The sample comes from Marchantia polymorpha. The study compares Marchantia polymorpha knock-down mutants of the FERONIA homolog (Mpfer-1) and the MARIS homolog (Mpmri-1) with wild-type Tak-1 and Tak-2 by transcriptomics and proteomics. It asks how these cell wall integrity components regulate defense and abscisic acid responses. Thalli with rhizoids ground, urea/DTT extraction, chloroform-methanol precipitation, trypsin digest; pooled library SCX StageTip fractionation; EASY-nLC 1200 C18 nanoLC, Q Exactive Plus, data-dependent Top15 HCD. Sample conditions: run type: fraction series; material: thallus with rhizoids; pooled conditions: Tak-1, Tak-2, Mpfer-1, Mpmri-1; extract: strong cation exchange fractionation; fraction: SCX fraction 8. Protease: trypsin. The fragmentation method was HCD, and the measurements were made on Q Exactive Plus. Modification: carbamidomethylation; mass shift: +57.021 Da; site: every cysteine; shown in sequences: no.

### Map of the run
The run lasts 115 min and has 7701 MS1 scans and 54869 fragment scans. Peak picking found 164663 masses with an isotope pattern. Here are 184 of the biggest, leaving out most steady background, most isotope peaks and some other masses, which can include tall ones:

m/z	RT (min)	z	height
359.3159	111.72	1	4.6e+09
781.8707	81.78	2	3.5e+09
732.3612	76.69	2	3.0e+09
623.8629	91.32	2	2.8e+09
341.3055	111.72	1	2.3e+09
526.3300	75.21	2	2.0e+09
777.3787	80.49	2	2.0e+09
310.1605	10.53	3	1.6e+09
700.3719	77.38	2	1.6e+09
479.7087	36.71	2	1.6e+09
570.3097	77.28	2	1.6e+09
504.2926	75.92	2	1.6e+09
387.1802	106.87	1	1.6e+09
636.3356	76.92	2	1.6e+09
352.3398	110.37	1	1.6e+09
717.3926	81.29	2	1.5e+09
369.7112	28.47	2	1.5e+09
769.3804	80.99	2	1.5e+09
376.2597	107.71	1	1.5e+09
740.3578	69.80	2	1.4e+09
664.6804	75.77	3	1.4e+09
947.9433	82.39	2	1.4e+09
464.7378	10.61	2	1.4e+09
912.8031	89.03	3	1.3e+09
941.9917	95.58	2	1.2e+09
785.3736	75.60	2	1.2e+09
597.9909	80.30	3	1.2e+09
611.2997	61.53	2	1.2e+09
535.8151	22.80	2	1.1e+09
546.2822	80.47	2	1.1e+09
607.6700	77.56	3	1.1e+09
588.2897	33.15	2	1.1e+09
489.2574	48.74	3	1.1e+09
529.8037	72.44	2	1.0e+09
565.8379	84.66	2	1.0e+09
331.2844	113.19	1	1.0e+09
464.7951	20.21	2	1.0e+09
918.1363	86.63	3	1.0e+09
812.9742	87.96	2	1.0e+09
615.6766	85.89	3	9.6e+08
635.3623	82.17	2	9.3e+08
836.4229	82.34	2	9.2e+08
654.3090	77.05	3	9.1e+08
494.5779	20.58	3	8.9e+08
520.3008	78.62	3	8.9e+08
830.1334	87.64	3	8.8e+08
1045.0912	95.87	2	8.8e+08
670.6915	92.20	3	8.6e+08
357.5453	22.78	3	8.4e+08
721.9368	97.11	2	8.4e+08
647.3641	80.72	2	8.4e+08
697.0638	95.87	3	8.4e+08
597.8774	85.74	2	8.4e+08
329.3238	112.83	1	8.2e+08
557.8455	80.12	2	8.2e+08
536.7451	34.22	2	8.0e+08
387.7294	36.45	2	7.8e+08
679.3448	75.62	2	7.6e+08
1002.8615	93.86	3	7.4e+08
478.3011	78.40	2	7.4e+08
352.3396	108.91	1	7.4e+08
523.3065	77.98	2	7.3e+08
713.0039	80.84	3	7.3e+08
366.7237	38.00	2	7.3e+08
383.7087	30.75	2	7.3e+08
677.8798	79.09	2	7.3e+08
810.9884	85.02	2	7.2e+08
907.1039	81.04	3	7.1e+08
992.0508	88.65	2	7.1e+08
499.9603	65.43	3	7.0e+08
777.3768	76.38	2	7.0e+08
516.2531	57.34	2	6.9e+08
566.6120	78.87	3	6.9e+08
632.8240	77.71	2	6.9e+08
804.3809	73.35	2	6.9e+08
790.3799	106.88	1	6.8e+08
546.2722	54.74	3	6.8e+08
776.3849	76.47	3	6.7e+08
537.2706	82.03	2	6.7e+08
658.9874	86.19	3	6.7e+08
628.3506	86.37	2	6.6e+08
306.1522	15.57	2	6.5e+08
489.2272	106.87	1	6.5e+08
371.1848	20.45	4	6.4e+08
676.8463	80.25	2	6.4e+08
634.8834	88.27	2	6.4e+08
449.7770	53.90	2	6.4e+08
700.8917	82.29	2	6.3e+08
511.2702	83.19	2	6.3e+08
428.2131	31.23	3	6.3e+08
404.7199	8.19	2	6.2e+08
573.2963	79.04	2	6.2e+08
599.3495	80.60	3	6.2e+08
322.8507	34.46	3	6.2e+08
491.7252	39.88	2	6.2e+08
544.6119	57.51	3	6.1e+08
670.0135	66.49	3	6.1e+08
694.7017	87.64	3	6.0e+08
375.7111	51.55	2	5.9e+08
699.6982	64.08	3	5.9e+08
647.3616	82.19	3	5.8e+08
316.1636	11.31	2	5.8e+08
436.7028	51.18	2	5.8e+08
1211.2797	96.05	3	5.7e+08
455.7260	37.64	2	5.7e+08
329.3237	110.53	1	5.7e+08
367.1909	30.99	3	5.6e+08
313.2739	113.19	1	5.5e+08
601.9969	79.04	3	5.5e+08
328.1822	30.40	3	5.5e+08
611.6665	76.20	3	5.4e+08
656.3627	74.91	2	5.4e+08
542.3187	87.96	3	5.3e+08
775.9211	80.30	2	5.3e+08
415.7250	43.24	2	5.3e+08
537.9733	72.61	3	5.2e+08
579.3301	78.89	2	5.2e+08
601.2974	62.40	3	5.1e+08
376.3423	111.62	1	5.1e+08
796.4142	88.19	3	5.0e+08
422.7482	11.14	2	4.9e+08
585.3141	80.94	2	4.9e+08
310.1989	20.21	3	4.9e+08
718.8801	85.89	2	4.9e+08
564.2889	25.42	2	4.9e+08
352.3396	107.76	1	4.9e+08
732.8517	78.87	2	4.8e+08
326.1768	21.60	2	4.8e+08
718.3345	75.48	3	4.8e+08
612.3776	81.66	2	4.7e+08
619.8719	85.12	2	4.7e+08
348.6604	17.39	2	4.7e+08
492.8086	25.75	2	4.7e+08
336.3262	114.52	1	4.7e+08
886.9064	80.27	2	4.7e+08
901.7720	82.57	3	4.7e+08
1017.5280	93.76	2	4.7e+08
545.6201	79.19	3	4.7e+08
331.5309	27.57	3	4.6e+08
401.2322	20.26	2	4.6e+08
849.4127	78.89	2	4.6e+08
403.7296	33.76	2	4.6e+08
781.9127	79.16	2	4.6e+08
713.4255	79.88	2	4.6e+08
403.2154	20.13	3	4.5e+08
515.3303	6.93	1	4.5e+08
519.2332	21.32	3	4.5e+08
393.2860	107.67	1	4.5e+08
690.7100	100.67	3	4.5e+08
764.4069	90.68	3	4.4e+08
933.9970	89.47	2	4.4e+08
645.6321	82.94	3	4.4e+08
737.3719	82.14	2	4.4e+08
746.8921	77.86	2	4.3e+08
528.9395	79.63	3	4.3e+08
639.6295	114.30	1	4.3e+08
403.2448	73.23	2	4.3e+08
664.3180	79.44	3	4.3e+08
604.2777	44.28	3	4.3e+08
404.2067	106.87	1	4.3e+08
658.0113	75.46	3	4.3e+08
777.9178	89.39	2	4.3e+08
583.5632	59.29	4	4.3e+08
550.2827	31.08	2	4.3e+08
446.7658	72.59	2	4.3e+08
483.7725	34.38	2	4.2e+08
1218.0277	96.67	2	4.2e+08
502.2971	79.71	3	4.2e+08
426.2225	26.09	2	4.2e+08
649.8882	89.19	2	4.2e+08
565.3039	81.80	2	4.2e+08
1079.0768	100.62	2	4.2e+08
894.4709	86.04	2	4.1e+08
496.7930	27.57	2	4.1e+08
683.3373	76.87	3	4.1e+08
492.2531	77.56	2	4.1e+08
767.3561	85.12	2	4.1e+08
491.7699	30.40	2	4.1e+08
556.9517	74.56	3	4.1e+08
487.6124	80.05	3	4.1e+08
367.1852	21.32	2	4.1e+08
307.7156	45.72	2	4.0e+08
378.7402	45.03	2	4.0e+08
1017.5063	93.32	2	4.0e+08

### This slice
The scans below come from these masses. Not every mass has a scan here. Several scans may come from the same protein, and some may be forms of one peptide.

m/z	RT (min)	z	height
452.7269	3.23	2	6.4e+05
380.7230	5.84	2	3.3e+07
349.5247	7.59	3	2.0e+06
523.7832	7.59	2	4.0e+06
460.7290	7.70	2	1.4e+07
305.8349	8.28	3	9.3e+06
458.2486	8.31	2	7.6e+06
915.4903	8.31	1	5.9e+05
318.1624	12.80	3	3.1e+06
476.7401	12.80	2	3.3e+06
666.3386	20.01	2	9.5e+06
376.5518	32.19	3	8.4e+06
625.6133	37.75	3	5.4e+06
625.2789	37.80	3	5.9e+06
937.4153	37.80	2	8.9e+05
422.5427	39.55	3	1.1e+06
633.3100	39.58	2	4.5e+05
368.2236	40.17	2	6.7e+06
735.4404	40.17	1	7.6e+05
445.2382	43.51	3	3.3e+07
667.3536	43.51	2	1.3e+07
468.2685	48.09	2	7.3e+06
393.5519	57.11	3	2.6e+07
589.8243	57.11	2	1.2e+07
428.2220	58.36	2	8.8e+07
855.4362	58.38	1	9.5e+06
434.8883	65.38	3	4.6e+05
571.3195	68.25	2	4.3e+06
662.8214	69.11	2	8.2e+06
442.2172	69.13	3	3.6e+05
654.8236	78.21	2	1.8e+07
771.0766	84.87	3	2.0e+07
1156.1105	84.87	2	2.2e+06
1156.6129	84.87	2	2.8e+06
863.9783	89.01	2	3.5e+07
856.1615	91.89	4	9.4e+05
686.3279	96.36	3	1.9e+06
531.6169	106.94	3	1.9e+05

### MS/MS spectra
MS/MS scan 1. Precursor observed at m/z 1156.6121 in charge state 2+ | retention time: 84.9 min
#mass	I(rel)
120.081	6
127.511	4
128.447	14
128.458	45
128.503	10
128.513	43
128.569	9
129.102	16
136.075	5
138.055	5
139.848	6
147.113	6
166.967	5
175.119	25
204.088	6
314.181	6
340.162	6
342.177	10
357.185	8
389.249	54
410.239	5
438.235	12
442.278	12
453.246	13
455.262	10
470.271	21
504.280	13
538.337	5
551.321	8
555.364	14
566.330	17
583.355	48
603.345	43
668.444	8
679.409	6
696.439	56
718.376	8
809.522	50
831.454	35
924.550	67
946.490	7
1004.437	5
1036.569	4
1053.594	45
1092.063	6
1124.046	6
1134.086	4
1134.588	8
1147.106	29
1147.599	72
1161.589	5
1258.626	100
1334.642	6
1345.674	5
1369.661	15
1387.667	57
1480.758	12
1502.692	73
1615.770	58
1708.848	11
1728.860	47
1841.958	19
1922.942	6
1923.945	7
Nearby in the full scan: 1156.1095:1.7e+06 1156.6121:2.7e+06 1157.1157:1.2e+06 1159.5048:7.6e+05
Rank 1: KGGNLLLLDEPTNDLDVDTLR picked at isotope +1 (prob. 0.99)
Source protein: ABC transporter domain-containing protein (AXG93_531s1170, A0A176VP08)
Peak labels:
175.12	y1
340.16	b4-NH3
342.18	internal-GGNL
357.19	b4
389.25	y3
442.28	a5
453.25	b5-NH3
470.27	b5
504.28	y4
555.36	a6
566.33	b6-NH3
583.36	b6
603.35	y5
668.44	a7
679.41	b7-NH3
696.44	b7
718.38	y6
809.52	b8
831.45	y7
924.55	b9
946.49	y8
1036.57	b10-NH3
1053.59	b10
1092.06	y20++
1147.11	p-H2O++
1147.60	p-NH3++
1258.63	y11
1369.66	y12-H2O
1387.67	y12
1480.76	b14
1502.69	y13
1615.77	y14
1728.86	y15
1841.96	y16

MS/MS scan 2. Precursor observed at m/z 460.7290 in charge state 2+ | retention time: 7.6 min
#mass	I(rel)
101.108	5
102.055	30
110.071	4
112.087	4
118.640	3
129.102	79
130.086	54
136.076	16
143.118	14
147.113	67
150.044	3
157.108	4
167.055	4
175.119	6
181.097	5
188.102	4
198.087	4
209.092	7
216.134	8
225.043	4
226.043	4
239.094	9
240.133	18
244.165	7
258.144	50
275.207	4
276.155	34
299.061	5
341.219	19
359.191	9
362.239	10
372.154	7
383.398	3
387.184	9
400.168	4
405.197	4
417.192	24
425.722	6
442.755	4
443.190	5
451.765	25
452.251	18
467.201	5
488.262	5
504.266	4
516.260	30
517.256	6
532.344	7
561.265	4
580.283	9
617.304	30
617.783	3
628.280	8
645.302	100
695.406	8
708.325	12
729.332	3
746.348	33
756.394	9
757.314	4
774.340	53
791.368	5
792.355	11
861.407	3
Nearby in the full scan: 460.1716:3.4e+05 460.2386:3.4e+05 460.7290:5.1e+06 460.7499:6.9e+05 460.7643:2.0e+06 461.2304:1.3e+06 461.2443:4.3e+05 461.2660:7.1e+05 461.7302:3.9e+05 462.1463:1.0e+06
Rank 1: RMEVEEK (prob. 0.60)
Source protein: ABC transporter domain-containing protein (AXG93_531s1170, A0A176VP08), if the peptide is right
Peak labels:
101.11	imm. K
102.06	imm. E
112.09	imm. R-NH3
129.10	y1-H2O
130.09	y1-NH3
147.11	y1
258.14	y2-H2O
276.16	y2
387.18	y3-H2O
400.17	b3-NH3
405.20	y3
417.19	b3
488.26	a4
504.27	y4
516.26	b4
617.30	a5
628.28	b5-NH3
645.30	b5
746.35	a6
757.31	b6-NH3
774.34	b6

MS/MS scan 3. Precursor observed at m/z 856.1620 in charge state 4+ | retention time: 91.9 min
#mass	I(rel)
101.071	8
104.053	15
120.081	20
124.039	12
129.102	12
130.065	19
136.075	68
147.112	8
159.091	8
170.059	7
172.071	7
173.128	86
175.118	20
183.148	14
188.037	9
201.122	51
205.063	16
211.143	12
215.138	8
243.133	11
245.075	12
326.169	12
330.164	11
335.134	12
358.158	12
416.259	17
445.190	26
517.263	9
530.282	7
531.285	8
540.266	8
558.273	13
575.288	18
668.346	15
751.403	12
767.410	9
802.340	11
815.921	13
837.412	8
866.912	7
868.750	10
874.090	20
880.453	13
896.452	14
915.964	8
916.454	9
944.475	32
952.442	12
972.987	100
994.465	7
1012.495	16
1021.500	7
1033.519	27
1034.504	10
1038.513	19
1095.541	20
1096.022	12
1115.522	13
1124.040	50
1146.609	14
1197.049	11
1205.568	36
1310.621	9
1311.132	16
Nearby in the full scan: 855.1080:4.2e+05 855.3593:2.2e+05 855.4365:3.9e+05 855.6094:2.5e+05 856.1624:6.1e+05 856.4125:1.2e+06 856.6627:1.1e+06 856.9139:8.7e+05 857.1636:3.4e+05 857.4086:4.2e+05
Rank 1: SIEDIEDPLYGNMGGAEELELLHEVHDQIR (prob. 0.99)
Source protein: protein-tyrosine-phosphatase (AXG93_406s1590, A0A176VD09)
Peak labels:
101.07	imm. Q
104.05	imm. M
136.08	imm. Y
172.07	internal-GN
173.13	a2
175.12	y1
183.15	internal-PL-CO
201.12	b2
211.14	internal-PL
215.14	internal-IE-CO
243.13	internal-IE
245.08	internal-ED
326.17	internal-DPL
330.16	b3
335.13	internal-YGN
358.16	internal-IED
416.26	y3
445.19	b4
517.26	y8++
530.28	a5
531.29	y4
540.27	b5-H2O
558.27	b5
668.35	y5
751.40	y12++
767.41	y6
802.34	b7
815.92	y13++
874.09	y23+++
880.45	y14++
896.45	y7
915.96	y15++
944.48	y16++
972.99	y17++
994.47	b9-H2O
1033.52	y8
1038.51	y18++
1115.52	y20-NH3++
1124.04	y20++
1197.05	y21-NH3++
1205.57	y21++

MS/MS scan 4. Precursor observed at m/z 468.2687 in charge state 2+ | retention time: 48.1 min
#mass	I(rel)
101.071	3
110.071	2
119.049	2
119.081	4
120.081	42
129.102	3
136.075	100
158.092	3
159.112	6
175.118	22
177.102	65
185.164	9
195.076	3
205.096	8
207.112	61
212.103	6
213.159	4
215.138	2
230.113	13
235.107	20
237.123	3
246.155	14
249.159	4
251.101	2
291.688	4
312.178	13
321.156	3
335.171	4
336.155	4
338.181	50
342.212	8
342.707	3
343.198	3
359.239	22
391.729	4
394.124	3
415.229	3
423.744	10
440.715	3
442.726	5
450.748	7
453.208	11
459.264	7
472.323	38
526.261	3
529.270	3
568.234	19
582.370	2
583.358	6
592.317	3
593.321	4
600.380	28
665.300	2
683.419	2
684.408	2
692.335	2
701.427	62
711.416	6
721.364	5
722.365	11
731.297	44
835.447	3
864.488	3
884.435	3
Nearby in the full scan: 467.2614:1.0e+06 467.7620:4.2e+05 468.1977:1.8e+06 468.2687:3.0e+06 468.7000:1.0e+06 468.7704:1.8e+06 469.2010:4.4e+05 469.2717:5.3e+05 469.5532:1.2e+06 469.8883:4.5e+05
Rank 1: AYTQILAR (prob. 0.99)
Source protein: chlorophyll(ide) b reductase (Mp_4g15720, A0AAF6BAA3)
Peak labels:
101.07	imm. Q
136.08	imm. Y
158.09	y1-NH3
175.12	y1
207.11	a2
212.10	internal-TQ-H2O
230.11	internal-TQ
235.11	b2
246.16	y2
336.16	b3
342.21	y3-NH3
342.71	y6-NH3++
343.20	internal-TQI
359.24	y3
423.74	y7-H2O++
459.26	p-H2O++
472.32	y4
583.36	y5-NH3
600.38	y5
683.42	y6-H2O
684.41	y6-NH3
701.43	y6
864.49	y7

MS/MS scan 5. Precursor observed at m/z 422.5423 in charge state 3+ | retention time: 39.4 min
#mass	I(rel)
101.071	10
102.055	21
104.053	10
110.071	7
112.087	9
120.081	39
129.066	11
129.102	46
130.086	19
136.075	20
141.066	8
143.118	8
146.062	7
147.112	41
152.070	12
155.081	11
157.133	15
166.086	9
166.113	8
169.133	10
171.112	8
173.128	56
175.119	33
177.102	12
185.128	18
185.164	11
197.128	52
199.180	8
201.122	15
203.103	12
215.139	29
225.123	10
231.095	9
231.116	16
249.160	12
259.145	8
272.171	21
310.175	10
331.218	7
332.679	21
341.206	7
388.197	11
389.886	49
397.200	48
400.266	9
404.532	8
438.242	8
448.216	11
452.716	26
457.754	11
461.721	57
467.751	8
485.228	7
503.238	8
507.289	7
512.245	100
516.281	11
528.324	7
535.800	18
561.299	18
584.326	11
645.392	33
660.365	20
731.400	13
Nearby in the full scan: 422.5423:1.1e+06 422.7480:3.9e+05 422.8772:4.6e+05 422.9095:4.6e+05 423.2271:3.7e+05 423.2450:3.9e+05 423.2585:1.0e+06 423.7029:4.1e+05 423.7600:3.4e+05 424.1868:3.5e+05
Rank 1: ELTEEFGERR (prob. 0.99)
Source protein: chlorophyll(ide) b reductase (Mp_4g15720, A0AAF6BAA3)
Peak labels:
102.06	a1
112.09	imm. R-NH3
120.08	imm. F
166.11	y2++
175.12	y1
215.14	a2
225.12	b2-H2O
259.15	y4++
331.22	y2
332.68	y5++
388.20	y6-H2O++
397.20	y6++
452.72	y7-H2O++
461.72	y7++
503.24	y8-H2O++
512.25	y8++

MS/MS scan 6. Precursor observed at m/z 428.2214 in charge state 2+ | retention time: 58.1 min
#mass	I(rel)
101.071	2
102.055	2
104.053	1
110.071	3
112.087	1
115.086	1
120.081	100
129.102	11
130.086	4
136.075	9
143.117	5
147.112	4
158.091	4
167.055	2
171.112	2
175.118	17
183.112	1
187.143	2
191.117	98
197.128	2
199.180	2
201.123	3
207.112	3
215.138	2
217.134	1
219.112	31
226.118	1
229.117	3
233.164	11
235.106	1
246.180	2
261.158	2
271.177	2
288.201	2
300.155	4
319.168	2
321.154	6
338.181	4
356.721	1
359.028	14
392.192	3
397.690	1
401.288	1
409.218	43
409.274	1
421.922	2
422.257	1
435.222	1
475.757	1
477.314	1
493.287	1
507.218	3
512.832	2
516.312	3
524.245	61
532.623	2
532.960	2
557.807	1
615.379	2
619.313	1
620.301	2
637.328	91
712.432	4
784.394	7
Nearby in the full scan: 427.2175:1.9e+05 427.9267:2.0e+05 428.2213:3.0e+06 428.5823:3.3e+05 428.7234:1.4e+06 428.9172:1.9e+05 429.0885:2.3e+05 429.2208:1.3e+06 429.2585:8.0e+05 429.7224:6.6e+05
Rank 1: AFLDAYR (prob. 0.99)
Source protein: Uncharacterized protein (AXG93_2912s1050, A0A176WIU7)
Peak labels:
112.09	imm. R-NH3
120.08	imm. F
136.08	imm. Y
158.09	y1-NH3
175.12	y1
191.12	a2
201.12	internal-LD-CO
207.11	internal-AY-CO
219.11	b2
229.12	internal-LD
233.16	internal-FL-CO
235.11	internal-AY
261.16	internal-FL
300.16	internal-LDA
319.17	y5++
321.15	y2-NH3
338.18	y2
392.19	y3-NH3
409.22	y3
507.22	y4-NH3
524.25	y4
619.31	y5-H2O
620.30	y5-NH3
637.33	y5
784.39	y6
Likely co-fragmented peptide: QSIDKPVDILR (3+), giving y2 288.20, y3 401.29, y4 516.31, y5 615.38, y6 712.43

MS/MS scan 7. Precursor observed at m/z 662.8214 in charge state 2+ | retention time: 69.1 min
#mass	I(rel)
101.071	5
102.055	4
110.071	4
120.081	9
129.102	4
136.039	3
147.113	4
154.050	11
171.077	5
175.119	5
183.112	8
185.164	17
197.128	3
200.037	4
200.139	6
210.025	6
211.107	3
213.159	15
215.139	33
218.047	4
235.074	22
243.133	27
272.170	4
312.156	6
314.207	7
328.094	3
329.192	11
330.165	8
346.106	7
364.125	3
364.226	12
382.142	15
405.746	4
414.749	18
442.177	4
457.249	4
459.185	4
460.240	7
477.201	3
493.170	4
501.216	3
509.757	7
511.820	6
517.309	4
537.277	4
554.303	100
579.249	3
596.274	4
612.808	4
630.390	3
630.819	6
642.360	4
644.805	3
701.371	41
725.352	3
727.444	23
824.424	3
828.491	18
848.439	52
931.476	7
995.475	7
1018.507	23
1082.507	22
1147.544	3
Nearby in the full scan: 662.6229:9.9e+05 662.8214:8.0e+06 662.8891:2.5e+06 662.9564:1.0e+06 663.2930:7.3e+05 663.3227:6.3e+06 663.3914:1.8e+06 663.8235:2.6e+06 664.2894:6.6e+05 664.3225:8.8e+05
Rank 1: LESM[Oxidation]FFPQGPR (prob. 0.99)
Source protein: ABC transporter domain-containing protein (AXG93_531s1170, A0A176VP08)
Peak labels:
101.07	imm. Q
102.06	imm. E
120.08	imm. F
175.12	y1
215.14	a2
235.07	internal-SM[Oxidation]
243.13	b2
272.17	y2
312.16	b3-H2O
329.19	y3
330.17	b3
382.14	internal-SM[Oxidation]F
442.18	internal-M[Oxidation]FF
457.25	y4
459.19	b4-H2O
477.20	b4
537.28	y5-NH3
554.30	y5
630.82	p-CH4SO++
701.37	y6
848.44	y7
931.48	y8-CH4SO
995.48	y8
1018.51	y9-CH4SO
1082.51	y9
1147.54	y10-CH4SO

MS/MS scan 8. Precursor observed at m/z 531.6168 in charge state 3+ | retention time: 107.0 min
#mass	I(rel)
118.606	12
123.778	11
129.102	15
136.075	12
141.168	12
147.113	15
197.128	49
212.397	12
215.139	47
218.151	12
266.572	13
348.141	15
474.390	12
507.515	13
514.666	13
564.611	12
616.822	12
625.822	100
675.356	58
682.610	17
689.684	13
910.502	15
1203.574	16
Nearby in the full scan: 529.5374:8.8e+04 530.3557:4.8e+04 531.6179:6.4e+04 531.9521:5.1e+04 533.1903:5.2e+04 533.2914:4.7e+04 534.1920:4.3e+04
Rank 1: none found

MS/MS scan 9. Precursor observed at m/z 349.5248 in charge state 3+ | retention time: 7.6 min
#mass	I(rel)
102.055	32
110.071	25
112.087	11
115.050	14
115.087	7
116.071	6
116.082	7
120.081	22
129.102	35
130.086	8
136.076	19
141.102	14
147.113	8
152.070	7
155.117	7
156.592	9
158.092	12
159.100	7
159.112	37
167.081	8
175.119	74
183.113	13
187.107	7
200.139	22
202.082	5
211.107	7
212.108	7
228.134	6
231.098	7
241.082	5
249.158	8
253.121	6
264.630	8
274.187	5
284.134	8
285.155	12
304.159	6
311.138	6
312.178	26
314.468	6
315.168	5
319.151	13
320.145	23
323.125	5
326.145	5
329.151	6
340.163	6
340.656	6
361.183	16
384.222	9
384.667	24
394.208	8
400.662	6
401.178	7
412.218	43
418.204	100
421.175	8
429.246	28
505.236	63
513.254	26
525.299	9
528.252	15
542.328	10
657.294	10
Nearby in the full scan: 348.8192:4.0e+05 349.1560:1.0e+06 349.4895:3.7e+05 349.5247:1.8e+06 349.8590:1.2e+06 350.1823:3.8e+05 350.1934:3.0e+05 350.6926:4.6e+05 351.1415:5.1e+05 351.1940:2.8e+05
Rank 1: KVSNLSGGER (prob. 0.99)
Source protein: ABC transporter domain-containing protein (AXG93_531s1170, A0A176VP08)
Peak labels:
102.06	imm. E
112.09	imm. R-NH3
158.09	y1-NH3
175.12	y1
202.08	internal-SGG
253.12	y5++
304.16	y2
315.17	internal-SNL
361.18	y3
401.18	y4-NH3
412.22	b4-NH3
418.20	y4
429.25	b4
505.24	y5
525.30	b5-NH3
542.33	b5

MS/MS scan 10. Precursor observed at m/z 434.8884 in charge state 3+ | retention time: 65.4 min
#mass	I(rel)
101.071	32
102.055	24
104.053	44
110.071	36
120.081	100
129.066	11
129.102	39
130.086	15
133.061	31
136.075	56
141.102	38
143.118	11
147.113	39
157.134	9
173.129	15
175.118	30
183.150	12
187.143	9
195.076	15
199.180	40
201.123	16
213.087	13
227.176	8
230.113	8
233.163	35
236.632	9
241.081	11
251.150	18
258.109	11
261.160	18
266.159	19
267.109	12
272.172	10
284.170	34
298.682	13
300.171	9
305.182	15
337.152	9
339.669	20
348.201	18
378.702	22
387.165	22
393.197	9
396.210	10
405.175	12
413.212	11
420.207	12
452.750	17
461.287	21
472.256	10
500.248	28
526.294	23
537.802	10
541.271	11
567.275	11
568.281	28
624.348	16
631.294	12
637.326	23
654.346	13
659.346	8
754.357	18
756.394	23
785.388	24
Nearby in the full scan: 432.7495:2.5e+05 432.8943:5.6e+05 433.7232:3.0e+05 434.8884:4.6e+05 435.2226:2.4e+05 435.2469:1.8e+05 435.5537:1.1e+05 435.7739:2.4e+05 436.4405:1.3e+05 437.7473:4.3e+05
Rank 1: QEFLMQLEHK (prob. 0.99)
Source protein: AAA+ ATPase domain-containing protein (AXG93_4642s1050, A0A176VWU8)
Peak labels:
101.07	a1
102.06	imm. E
104.05	imm. M
110.07	imm. H
120.08	imm. F
129.10	y1-H2O
130.09	y1-NH3
147.11	y1
230.11	a2
241.08	b2-NH3
258.11	b2
266.16	y2-H2O
284.17	y2
387.17	b3-H2O
393.20	y6++
405.18	b3
413.21	y3
500.25	b4-H2O
526.29	y4
631.29	b5-H2O
637.33	y5-NH3
654.35	y5
785.39	y6

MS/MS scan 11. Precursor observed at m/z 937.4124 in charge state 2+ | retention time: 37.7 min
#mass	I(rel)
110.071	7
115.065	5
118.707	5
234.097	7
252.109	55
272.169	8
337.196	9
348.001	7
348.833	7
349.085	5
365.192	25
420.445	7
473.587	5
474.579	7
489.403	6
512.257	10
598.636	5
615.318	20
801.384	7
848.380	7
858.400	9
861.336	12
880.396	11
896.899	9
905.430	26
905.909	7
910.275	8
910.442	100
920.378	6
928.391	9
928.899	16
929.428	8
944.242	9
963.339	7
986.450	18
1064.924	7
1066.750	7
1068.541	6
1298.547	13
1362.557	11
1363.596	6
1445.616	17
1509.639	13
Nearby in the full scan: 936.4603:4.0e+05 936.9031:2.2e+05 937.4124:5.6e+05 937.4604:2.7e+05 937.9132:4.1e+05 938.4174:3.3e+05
Rank 1: GGHIFNM[Oxidation]DGAGADGNATPR (prob. 0.99)
Source protein: chlorophyll(ide) b reductase (Mp_4g15720, A0AAF6BAA3)
Peak labels:
110.07	imm. H
234.10	b3-H2O
252.11	b3
272.17	y2
337.20	a4
365.19	b4
512.26	b5
615.32	y6
801.38	y8
858.40	y9
880.40	y17++
928.39	p-H2O++
928.90	p-NH3++
929.43	y10
986.45	y11
1298.55	b14-H2O
1362.56	y14
1509.64	y15

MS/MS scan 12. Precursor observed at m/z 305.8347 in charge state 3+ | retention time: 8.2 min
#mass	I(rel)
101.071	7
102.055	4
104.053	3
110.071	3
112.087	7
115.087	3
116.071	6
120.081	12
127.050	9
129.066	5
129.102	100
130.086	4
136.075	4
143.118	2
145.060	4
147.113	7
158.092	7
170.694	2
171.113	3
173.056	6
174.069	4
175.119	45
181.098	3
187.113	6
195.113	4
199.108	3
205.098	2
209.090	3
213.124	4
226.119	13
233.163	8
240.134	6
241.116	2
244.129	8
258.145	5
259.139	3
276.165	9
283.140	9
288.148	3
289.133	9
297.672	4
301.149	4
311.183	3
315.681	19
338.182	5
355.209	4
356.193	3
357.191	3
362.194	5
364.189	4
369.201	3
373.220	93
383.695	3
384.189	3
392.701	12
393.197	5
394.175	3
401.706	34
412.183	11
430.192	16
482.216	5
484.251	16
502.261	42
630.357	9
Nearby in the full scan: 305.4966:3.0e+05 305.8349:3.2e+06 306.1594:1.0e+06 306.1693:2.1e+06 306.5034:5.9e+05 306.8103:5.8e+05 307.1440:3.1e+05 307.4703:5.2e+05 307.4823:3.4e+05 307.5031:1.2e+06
Rank 1: LGDKEPTR (prob. 0.99)
Source protein: ABC transporter domain-containing protein (AXG93_531s1170, A0A176VP08)
Peak labels:
102.06	imm. E
112.09	imm. R-NH3
143.12	a2
145.06	internal-GD-CO
158.09	y1-NH3
171.11	b2
173.06	internal-GD
175.12	y1
187.11	y3++
199.11	b4-NH3++
244.13	internal-DK
258.15	a3
259.14	y2-NH3
276.17	y2
301.15	internal-GDK
315.68	y5++
355.21	y3-H2O
356.19	y3-NH3
364.19	y6-H2O++
373.22	y3
392.70	y7-H2O++
393.20	y7-NH3++
401.71	y7++
430.19	internal-GDKE
484.25	y4-H2O
502.26	y4
630.36	y5

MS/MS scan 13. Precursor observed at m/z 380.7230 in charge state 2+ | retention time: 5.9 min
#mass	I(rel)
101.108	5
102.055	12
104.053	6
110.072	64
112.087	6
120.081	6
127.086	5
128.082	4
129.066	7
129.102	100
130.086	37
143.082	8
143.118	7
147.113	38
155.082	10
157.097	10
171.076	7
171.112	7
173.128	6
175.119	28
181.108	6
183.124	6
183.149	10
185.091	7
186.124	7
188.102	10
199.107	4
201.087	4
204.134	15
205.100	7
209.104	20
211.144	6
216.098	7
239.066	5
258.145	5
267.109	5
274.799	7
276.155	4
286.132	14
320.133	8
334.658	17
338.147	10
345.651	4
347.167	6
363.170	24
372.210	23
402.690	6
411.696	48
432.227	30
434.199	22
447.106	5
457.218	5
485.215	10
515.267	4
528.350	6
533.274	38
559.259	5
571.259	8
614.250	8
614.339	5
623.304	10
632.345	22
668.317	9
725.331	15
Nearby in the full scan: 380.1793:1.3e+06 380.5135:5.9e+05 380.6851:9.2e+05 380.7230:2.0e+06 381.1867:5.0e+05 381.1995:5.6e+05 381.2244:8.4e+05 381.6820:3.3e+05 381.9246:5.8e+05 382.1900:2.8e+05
Rank 1: KVTPMGK (prob. 0.99)
Source protein: ABC transporter domain-containing protein (AXG93_531s1170, A0A176VP08)
Peak labels:
101.11	a1
104.05	imm. M
129.10	y1-H2O
130.09	y1-NH3
147.11	y1
186.12	y2-H2O
204.13	y2
211.14	b2-NH3
372.21	p-NH3++
432.23	y4
515.27	y5-H2O
533.27	y5
614.34	b6
632.35	y6

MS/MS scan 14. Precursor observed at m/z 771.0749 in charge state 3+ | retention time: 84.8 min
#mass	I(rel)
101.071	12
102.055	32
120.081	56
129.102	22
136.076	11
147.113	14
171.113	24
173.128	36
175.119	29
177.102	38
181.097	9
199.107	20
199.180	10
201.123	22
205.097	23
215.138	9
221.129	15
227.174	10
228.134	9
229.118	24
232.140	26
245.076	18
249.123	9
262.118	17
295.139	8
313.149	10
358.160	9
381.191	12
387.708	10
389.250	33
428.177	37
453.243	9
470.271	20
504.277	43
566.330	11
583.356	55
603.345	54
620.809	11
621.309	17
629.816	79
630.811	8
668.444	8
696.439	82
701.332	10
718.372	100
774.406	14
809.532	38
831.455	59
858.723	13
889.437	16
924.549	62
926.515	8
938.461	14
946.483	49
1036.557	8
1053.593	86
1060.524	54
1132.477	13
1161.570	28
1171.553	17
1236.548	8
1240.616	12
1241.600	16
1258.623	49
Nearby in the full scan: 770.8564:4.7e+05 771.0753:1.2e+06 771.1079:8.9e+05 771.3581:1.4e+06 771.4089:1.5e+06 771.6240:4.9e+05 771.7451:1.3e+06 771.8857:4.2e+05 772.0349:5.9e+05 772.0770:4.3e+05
Rank 1: KGGNLLLLDEPTNDLDVDTLR (prob. 0.99)
Source protein: ABC transporter domain-containing protein (AXG93_531s1170, A0A176VP08)
Peak labels:
102.06	imm. E
171.11	internal-PT-CO
175.12	y1
181.10	internal-PT-H2O
199.11	internal-PT
199.18	internal-LL-CO
201.12	internal-LD-CO
215.14	internal-TL
227.17	internal-LL
228.13	internal-NL
229.12	internal-LD
245.08	internal-DE
295.14	internal-PTN-H2O
313.15	internal-PTN
358.16	internal-LDE
389.25	y3
428.18	internal-PTND
453.24	b5-NH3
470.27	b5
504.28	y4
566.33	b6-NH3
583.36	b6
603.35	y5
620.81	y11-H2O++
629.82	y11++
668.44	a7
696.44	b7
718.37	y6
831.46	y7
924.55	b9
946.48	y8
1036.56	b10-NH3
1053.59	b10
1060.52	y9
1161.57	y10
1240.62	y11-H2O
1241.60	y11-NH3
1258.62	y11

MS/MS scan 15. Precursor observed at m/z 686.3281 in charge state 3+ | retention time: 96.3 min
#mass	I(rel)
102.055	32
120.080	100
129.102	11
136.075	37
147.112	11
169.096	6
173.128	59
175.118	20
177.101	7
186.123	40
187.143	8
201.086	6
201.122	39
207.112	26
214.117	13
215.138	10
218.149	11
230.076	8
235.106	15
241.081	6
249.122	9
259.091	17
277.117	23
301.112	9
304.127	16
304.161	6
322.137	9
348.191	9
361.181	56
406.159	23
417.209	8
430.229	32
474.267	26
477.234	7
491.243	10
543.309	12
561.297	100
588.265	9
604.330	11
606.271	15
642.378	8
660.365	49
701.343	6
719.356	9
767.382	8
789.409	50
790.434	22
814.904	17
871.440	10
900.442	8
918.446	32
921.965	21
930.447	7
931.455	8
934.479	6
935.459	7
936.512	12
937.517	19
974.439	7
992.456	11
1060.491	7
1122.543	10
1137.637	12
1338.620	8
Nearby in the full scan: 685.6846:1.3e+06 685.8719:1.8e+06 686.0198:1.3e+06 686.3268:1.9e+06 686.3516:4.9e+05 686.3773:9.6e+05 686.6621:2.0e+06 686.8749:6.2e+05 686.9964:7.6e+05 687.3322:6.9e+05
Rank 1: TVFEEITDGFEEVSLGER (prob. 0.99)
Source protein: ABC transporter domain-containing protein (AXG93_531s1170, A0A176VP08)
Peak labels:
102.06	imm. E
120.08	imm. F
173.13	a2
175.12	y1
187.14	internal-IT-CO
201.12	b2
215.14	internal-IT
241.08	internal-EE-H2O
249.12	internal-FE-CO
259.09	internal-EE
277.12	internal-FE
304.16	y2
348.19	b3
361.18	y3
406.16	internal-FEE
474.27	y4
477.23	b4
561.30	y5
588.27	b5-H2O
606.27	b5
660.37	y6
701.34	b6-H2O
719.36	b6
789.41	y7
900.44	y8-H2O
918.45	y8
974.44	b9-H2O
992.46	b9
1122.54	y10
1338.62	y12

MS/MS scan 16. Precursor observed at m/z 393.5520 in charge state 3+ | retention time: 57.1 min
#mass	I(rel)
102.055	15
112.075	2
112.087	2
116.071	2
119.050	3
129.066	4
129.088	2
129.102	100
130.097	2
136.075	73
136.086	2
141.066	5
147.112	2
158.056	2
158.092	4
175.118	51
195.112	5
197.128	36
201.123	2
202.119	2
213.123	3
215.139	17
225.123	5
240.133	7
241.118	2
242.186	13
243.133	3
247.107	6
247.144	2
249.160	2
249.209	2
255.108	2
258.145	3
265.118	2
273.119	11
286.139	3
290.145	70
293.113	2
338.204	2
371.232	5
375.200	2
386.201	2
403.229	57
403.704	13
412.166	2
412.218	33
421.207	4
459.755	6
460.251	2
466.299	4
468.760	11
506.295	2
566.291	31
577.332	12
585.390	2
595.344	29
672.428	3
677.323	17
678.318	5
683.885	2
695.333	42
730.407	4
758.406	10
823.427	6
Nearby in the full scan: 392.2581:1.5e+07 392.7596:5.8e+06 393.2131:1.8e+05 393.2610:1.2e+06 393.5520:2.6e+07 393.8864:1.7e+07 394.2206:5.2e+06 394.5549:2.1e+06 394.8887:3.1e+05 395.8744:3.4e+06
Rank 1: ELLKEYIDR (prob. 0.99)
Source protein: Uncharacterized protein (AXG93_2912s1050, A0A176WIU7)
Peak labels:
102.06	a1
112.09	imm. R-NH3
136.08	imm. Y
158.09	y1-NH3
175.12	y1
202.12	y3++
215.14	a2
225.12	b2-H2O
240.13	internal-KE-H2O
242.19	internal-LK
243.13	b2
258.15	internal-KE
265.12	internal-EY-CO
273.12	y2-NH3
290.15	y2
293.11	internal-EY
338.20	b3-H2O
386.20	y3-NH3
403.23	y3
403.70	y6-NH3++
412.22	y6++
421.21	internal-KEY
459.76	y7-H2O++
460.25	y7-NH3++
466.30	b4-H2O
468.76	y7++
566.29	y4
595.34	b5-H2O
677.32	y5-H2O
695.33	y5
758.41	b6-H2O
823.43	y6

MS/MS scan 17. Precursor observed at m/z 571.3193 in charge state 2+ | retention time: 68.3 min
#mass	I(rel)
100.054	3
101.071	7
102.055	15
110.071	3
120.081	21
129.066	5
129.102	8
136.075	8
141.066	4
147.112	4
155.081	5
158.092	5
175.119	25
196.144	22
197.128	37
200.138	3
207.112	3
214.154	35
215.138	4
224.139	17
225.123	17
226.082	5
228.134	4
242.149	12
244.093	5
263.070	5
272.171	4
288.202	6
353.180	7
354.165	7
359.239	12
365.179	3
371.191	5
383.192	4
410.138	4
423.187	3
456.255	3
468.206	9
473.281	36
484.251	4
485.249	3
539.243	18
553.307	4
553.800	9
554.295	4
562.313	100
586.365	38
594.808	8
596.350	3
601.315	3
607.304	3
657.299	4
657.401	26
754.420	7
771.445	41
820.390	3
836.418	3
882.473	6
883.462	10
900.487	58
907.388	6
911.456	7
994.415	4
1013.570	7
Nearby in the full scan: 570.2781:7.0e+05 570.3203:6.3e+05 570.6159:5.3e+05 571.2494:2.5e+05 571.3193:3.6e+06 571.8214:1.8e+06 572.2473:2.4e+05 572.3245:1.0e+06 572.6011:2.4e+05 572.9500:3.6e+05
Rank 1: QLENALNALR (prob. 0.99)
Source protein: ABC transporter domain-containing protein (AXG93_531s1170, A0A176VP08)
Peak labels:
101.07	a1
102.06	imm. E
158.09	y1-NH3
175.12	y1
200.14	internal-LN-CO
214.15	a2
224.14	b2-H2O
225.12	b2-NH3
226.08	internal-EN-H2O
228.13	internal-LN
242.15	b2
244.09	internal-EN
288.20	y2
353.18	b3-H2O
354.17	b3-NH3
359.24	y3
371.19	b3
456.26	y4-NH3
468.21	b4-NH3
473.28	y4
539.24	b5-NH3
562.31	p-H2O++
586.37	y5
657.40	y6
754.42	y7-NH3
771.45	y7
836.42	b8-H2O
882.47	y8-H2O
883.46	y8-NH3
900.49	y8
1013.57	y9

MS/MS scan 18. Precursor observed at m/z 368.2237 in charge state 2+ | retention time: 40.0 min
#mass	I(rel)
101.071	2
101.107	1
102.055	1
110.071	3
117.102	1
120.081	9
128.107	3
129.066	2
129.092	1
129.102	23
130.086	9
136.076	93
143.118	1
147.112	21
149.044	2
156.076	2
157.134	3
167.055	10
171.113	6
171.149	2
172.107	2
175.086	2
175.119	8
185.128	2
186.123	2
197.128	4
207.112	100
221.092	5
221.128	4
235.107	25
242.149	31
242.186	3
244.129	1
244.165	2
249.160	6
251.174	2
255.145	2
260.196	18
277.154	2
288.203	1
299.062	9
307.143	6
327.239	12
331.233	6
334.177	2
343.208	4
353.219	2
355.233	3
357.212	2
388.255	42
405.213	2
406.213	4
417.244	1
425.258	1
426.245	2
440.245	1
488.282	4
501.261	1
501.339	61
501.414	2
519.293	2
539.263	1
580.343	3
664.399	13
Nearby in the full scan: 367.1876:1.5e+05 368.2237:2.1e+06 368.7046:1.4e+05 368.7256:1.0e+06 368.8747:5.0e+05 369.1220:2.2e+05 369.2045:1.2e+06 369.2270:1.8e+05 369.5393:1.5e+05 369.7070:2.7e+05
Rank 1: AYIGALK (prob. 0.99)
Source protein: Uncharacterized protein (AXG93_2912s1050, A0A176WIU7)
Peak labels:
101.07	internal-GA-CO
101.11	imm. K
129.07	internal-GA
129.10	y1-H2O
130.09	y1-NH3
136.08	imm. Y
143.12	internal-IG-CO
147.11	y1
157.13	internal-AL-CO
171.11	internal-IG
185.13	internal-AL
207.11	a2
235.11	b2
242.15	internal-IGA
242.19	y2-H2O
249.16	internal-YI-CO
251.17	y5++
260.20	y2
277.15	internal-YI
331.23	y3
334.18	internal-YIG
355.23	internal-IGAL
388.26	y4
405.21	b4
501.34	y5
664.40	y6

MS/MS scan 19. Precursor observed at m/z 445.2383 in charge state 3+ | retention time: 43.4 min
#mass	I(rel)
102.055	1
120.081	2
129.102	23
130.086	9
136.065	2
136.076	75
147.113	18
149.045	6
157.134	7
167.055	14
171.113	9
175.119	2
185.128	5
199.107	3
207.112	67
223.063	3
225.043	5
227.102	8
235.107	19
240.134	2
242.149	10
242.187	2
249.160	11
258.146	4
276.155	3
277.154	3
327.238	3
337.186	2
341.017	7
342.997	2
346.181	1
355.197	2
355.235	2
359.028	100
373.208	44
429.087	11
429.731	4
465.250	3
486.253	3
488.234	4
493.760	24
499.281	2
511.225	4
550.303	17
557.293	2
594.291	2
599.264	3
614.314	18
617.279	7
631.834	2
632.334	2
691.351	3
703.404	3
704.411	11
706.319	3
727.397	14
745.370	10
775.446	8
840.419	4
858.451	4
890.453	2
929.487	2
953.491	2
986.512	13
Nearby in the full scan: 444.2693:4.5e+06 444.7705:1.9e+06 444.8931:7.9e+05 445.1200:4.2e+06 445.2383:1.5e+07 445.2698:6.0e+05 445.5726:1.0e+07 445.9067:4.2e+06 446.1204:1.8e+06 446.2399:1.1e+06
Relative to scan 18, the neutral mass is about 598.26 Da heavier. Shared peaks include that scan's b2 and y1. Shifted by that mass, divided by the ion's charge: that scan's y2 to 858.45 (y7 here), y3 to 929.49 (y8 here), y4 to 986.51 (y9 here), y5++ to 550.30 (y10++ here).
Rank 1: AYIGALKEDPEK (prob. 0.99)
Source protein: Uncharacterized protein (AXG93_2912s1050, A0A176WIU7)
Peak labels:
102.06	imm. E
129.10	y1-H2O
130.09	y1-NH3
136.08	imm. Y
147.11	y1
157.13	internal-AL-CO
171.11	internal-IG
185.13	internal-AL
199.11	internal-PE-CO
207.11	a2
227.10	internal-PE
235.11	b2
242.15	internal-IGA
242.19	internal-LK
249.16	internal-YI-CO
258.15	y2-H2O
276.16	y2
277.15	internal-YI
355.20	y3-H2O
355.24	internal-IGAL
373.21	y3
429.73	y7++
465.25	y8++
486.25	internal-LKED
488.23	y4
493.76	y9++
550.30	y10++
599.26	y5-H2O
617.28	y5
631.83	y11++
632.33	y11++ M+1
745.37	y6
858.45	y7
929.49	y8
986.51	y9

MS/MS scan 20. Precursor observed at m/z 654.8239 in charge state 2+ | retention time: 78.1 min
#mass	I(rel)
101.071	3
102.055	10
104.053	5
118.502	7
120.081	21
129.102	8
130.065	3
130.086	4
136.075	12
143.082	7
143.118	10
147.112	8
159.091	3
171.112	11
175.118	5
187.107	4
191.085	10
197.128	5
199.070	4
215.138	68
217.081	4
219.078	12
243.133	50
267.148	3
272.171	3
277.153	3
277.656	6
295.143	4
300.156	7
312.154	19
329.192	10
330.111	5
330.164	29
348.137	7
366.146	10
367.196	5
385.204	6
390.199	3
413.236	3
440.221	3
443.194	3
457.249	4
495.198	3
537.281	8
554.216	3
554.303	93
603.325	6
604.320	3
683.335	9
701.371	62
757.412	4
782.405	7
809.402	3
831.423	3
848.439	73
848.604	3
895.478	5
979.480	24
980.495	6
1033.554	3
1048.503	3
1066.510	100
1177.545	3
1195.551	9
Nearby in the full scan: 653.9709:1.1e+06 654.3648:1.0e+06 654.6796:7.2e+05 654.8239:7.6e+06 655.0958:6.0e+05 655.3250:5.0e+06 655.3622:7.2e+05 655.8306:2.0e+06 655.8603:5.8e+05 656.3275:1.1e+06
Relative to scan 7, the neutral mass is about 16.00 Da lighter. Recurring here: that scan's b3, y1, y2, y3, y4, y5, y6 and y7. Shifted by that mass: that scan's y8 to 979.48, y9 to 1066.51.
Rank 1: LESMFFPQGPR (prob. 0.99)
Source protein: ABC transporter domain-containing protein (AXG93_531s1170, A0A176VP08)
Peak labels:
101.07	imm. Q
102.06	imm. E
104.05	imm. M
120.08	imm. F
175.12	y1
191.09	internal-SM-CO
199.07	internal-ES-H2O
215.14	a2
217.08	internal-ES
219.08	internal-SM
243.13	b2
267.15	internal-FF-CO
272.17	y2
277.66	y5++
295.14	internal-FF
312.15	b3-H2O
329.19	y3
330.16	b3
348.14	internal-SMF-H2O
366.15	internal-SMF
440.22	y4-NH3
443.19	b4-H2O
457.25	y4
537.28	y5-NH3
554.30	y5
701.37	y6
848.44	y7
979.48	y8
1048.50	y9-H2O
1066.51	y9
1177.55	y10-H2O
1195.55	y10

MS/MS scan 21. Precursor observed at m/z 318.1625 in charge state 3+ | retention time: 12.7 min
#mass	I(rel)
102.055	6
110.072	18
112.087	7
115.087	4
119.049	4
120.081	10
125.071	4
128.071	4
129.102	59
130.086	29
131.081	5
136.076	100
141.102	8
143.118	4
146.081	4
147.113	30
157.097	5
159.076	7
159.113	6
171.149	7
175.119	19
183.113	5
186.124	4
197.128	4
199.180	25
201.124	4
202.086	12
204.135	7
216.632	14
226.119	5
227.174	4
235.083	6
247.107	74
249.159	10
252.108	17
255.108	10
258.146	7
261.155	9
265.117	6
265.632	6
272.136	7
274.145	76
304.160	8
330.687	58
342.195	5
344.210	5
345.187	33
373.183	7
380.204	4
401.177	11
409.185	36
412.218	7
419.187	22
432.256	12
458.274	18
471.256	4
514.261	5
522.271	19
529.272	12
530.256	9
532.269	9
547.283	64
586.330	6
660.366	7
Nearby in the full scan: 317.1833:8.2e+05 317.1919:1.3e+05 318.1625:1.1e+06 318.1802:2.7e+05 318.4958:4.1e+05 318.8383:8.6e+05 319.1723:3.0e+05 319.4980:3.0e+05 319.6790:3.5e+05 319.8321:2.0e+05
Rank 1: EYIDREK (prob. 0.99)
Source protein: Uncharacterized protein (AXG93_2912s1050, A0A176WIU7)
Peak labels:
102.06	a1
112.09	imm. R-NH3
129.10	y1-H2O
130.09	y1-NH3
136.08	imm. Y
147.11	y1
216.63	y3++
258.15	y2-H2O
265.12	a2
265.63	y4-NH3++
272.14	internal-DR
274.15	y4++
330.69	y5++
401.18	internal-DRE
412.22	y6++
432.26	y3
514.26	internal-IDRE
529.27	y4-H2O
530.26	y4-NH3
547.28	y4
660.37	y5

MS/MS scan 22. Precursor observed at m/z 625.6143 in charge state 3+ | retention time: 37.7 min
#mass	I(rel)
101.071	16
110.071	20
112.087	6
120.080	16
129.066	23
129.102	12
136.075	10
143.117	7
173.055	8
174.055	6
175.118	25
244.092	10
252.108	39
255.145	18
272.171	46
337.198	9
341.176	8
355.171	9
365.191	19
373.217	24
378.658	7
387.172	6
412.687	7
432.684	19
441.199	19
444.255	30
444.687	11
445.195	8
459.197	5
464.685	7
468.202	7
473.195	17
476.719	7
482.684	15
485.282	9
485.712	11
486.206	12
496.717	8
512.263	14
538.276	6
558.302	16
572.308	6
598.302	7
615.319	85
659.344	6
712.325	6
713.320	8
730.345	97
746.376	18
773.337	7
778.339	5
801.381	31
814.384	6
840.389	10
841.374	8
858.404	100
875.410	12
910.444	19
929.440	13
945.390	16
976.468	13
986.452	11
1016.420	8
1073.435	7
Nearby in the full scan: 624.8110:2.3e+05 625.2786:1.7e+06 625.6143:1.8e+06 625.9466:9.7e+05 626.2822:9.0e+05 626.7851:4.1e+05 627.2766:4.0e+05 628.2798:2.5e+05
Rank 1: GGHIFNM[Oxidation]DGAGADGNATPR picked at isotope +1 (prob. 0.99)
Source protein: chlorophyll(ide) b reductase (Mp_4g15720, A0AAF6BAA3)
Peak labels:
101.07	internal-GA-CO
110.07	imm. H
112.09	imm. R-NH3
120.08	imm. F
129.07	internal-GA
173.06	internal-DG
175.12	y1
244.09	internal-DGA
252.11	b3
255.15	y2-NH3
272.17	y2
337.20	a4
365.19	b4
373.22	y3
378.66	b7-NH3++
387.17	b7++
444.26	y4
444.69	b8++
464.69	b9-NH3++
473.20	b9++
512.26	b5
558.30	y5
615.32	y6
713.32	y7-NH3
730.35	y7
773.34	b7
801.38	y8
840.39	y9-H2O
841.37	y9-NH3
858.40	y9
929.44	y10
945.39	b9
986.45	y11
1016.42	b10
1073.44	b11

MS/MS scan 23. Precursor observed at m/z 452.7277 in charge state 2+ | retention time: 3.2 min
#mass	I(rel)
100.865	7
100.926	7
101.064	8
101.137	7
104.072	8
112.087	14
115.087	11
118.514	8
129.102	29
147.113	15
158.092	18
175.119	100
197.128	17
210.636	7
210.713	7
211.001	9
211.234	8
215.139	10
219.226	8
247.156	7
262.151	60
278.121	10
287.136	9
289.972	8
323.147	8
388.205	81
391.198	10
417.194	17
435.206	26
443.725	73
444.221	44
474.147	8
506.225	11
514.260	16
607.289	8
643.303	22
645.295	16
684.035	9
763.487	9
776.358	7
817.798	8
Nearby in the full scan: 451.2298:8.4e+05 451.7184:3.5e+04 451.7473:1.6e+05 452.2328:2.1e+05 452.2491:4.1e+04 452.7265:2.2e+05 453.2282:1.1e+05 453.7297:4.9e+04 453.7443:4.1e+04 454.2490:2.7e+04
Rank 1: ELRDESR (prob. 0.95)
Source protein: BZIP domain-containing protein (AXG93_942s1220, A0A176WBM1)
Peak labels:
112.09	imm. R-NH3
158.09	y1-NH3
175.12	y1
215.14	a2
262.15	y2
323.15	y5-NH3++
388.21	y6++
391.20	y3
443.73	p-H2O++
444.22	p-NH3++
506.23	y4
514.26	b4
643.30	b5
645.30	y5-NH3

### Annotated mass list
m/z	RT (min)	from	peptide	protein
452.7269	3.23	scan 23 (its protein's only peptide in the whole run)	ELRDESR	BZIP domain-containing protein (A0A176WBM1) (rests on one peptide)
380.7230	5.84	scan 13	KVTPMGK	ABC transporter domain-containing protein (A0A176VP08)
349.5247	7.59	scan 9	KVSNLSGGER	ABC transporter domain-containing protein (A0A176VP08)
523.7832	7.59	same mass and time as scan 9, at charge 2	KVSNLSGGER	ABC transporter domain-containing protein (A0A176VP08)
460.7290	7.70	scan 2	RMEVEEK (uncertain)	ABC transporter domain-containing protein (A0A176VP08), if the peptide is right
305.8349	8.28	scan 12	LGDKEPTR	ABC transporter domain-containing protein (A0A176VP08)
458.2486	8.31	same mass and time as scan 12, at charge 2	LGDKEPTR	ABC transporter domain-containing protein (A0A176VP08)
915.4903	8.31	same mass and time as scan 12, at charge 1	LGDKEPTR	ABC transporter domain-containing protein (A0A176VP08)
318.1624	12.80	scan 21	EYIDREK	Uncharacterized protein (A0A176WIU7)
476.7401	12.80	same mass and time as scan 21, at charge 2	EYIDREK	Uncharacterized protein (A0A176WIU7)
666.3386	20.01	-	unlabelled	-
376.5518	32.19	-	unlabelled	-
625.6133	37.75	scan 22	GGHIFNM[Oxidation]DGAGADGNATPR picked at isotope +1	chlorophyll(ide) b reductase (A0AAF6BAA3)
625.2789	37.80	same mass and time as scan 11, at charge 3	GGHIFNM[Oxidation]DGAGADGNATPR	chlorophyll(ide) b reductase (A0AAF6BAA3)
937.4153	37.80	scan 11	GGHIFNM[Oxidation]DGAGADGNATPR	chlorophyll(ide) b reductase (A0AAF6BAA3)
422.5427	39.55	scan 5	ELTEEFGERR	chlorophyll(ide) b reductase (A0AAF6BAA3)
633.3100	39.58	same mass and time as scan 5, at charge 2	ELTEEFGERR	chlorophyll(ide) b reductase (A0AAF6BAA3)
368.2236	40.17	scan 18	AYIGALK	Uncharacterized protein (A0A176WIU7)
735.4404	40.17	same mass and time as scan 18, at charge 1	AYIGALK	Uncharacterized protein (A0A176WIU7)
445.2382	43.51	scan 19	AYIGALKEDPEK	Uncharacterized protein (A0A176WIU7)
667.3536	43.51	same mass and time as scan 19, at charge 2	AYIGALKEDPEK	Uncharacterized protein (A0A176WIU7)
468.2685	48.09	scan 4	AYTQILAR	chlorophyll(ide) b reductase (A0AAF6BAA3)
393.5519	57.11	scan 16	ELLKEYIDR	Uncharacterized protein (A0A176WIU7)
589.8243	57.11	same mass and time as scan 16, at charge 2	ELLKEYIDR	Uncharacterized protein (A0A176WIU7)
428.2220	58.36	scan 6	AFLDAYR	Uncharacterized protein (A0A176WIU7)
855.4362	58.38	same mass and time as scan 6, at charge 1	AFLDAYR	Uncharacterized protein (A0A176WIU7)
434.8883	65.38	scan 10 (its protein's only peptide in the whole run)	QEFLMQLEHK	AAA+ ATPase domain-containing protein (A0A176VWU8) (rests on one peptide)
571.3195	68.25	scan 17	QLENALNALR	ABC transporter domain-containing protein (A0A176VP08)
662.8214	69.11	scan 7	LESM[Oxidation]FFPQGPR	ABC transporter domain-containing protein (A0A176VP08)
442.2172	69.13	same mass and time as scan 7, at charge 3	LESM[Oxidation]FFPQGPR	ABC transporter domain-containing protein (A0A176VP08)
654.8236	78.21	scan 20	LESMFFPQGPR	ABC transporter domain-containing protein (A0A176VP08)
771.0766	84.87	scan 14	KGGNLLLLDEPTNDLDVDTLR	ABC transporter domain-containing protein (A0A176VP08)
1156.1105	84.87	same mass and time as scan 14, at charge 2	KGGNLLLLDEPTNDLDVDTLR	ABC transporter domain-containing protein (A0A176VP08)
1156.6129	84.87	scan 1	KGGNLLLLDEPTNDLDVDTLR picked at isotope +1	ABC transporter domain-containing protein (A0A176VP08)
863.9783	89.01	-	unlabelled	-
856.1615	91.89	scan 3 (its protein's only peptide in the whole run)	SIEDIEDPLYGNMGGAEELELLHEVHDQIR	protein-tyrosine-phosphatase (A0A176VD09) (rests on one peptide)
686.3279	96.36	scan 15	TVFEEITDGFEEVSLGER	ABC transporter domain-containing protein (A0A176VP08)
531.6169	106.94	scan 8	unlabelled	-

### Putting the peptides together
- Scans 1, 7, 9, 12, 13, 14, 15, 17 and 20: 7 peptides of ABC transporter domain-containing protein (AXG93_531s1170, A0A176VP08). These scans cover residues 113-119, 243-252, 410-420, 505-522, 543-552, 563-583 and 640-647 of its 654 residues. Scan 2 may belong here too.
- Scans 4, 5, 11 and 22: 3 peptides of chlorophyll(ide) b reductase (Mp_4g15720, A0AAF6BAA3). These scans cover residues 138-147, 228-246 and 344-351 of its 365 residues.
- Scans 6, 16, 18, 19 and 21: 5 peptides of Uncharacterized protein (AXG93_2912s1050, A0A176WIU7). These scans cover residues 84-90, 150-161 and 264-274 of its 299 residues.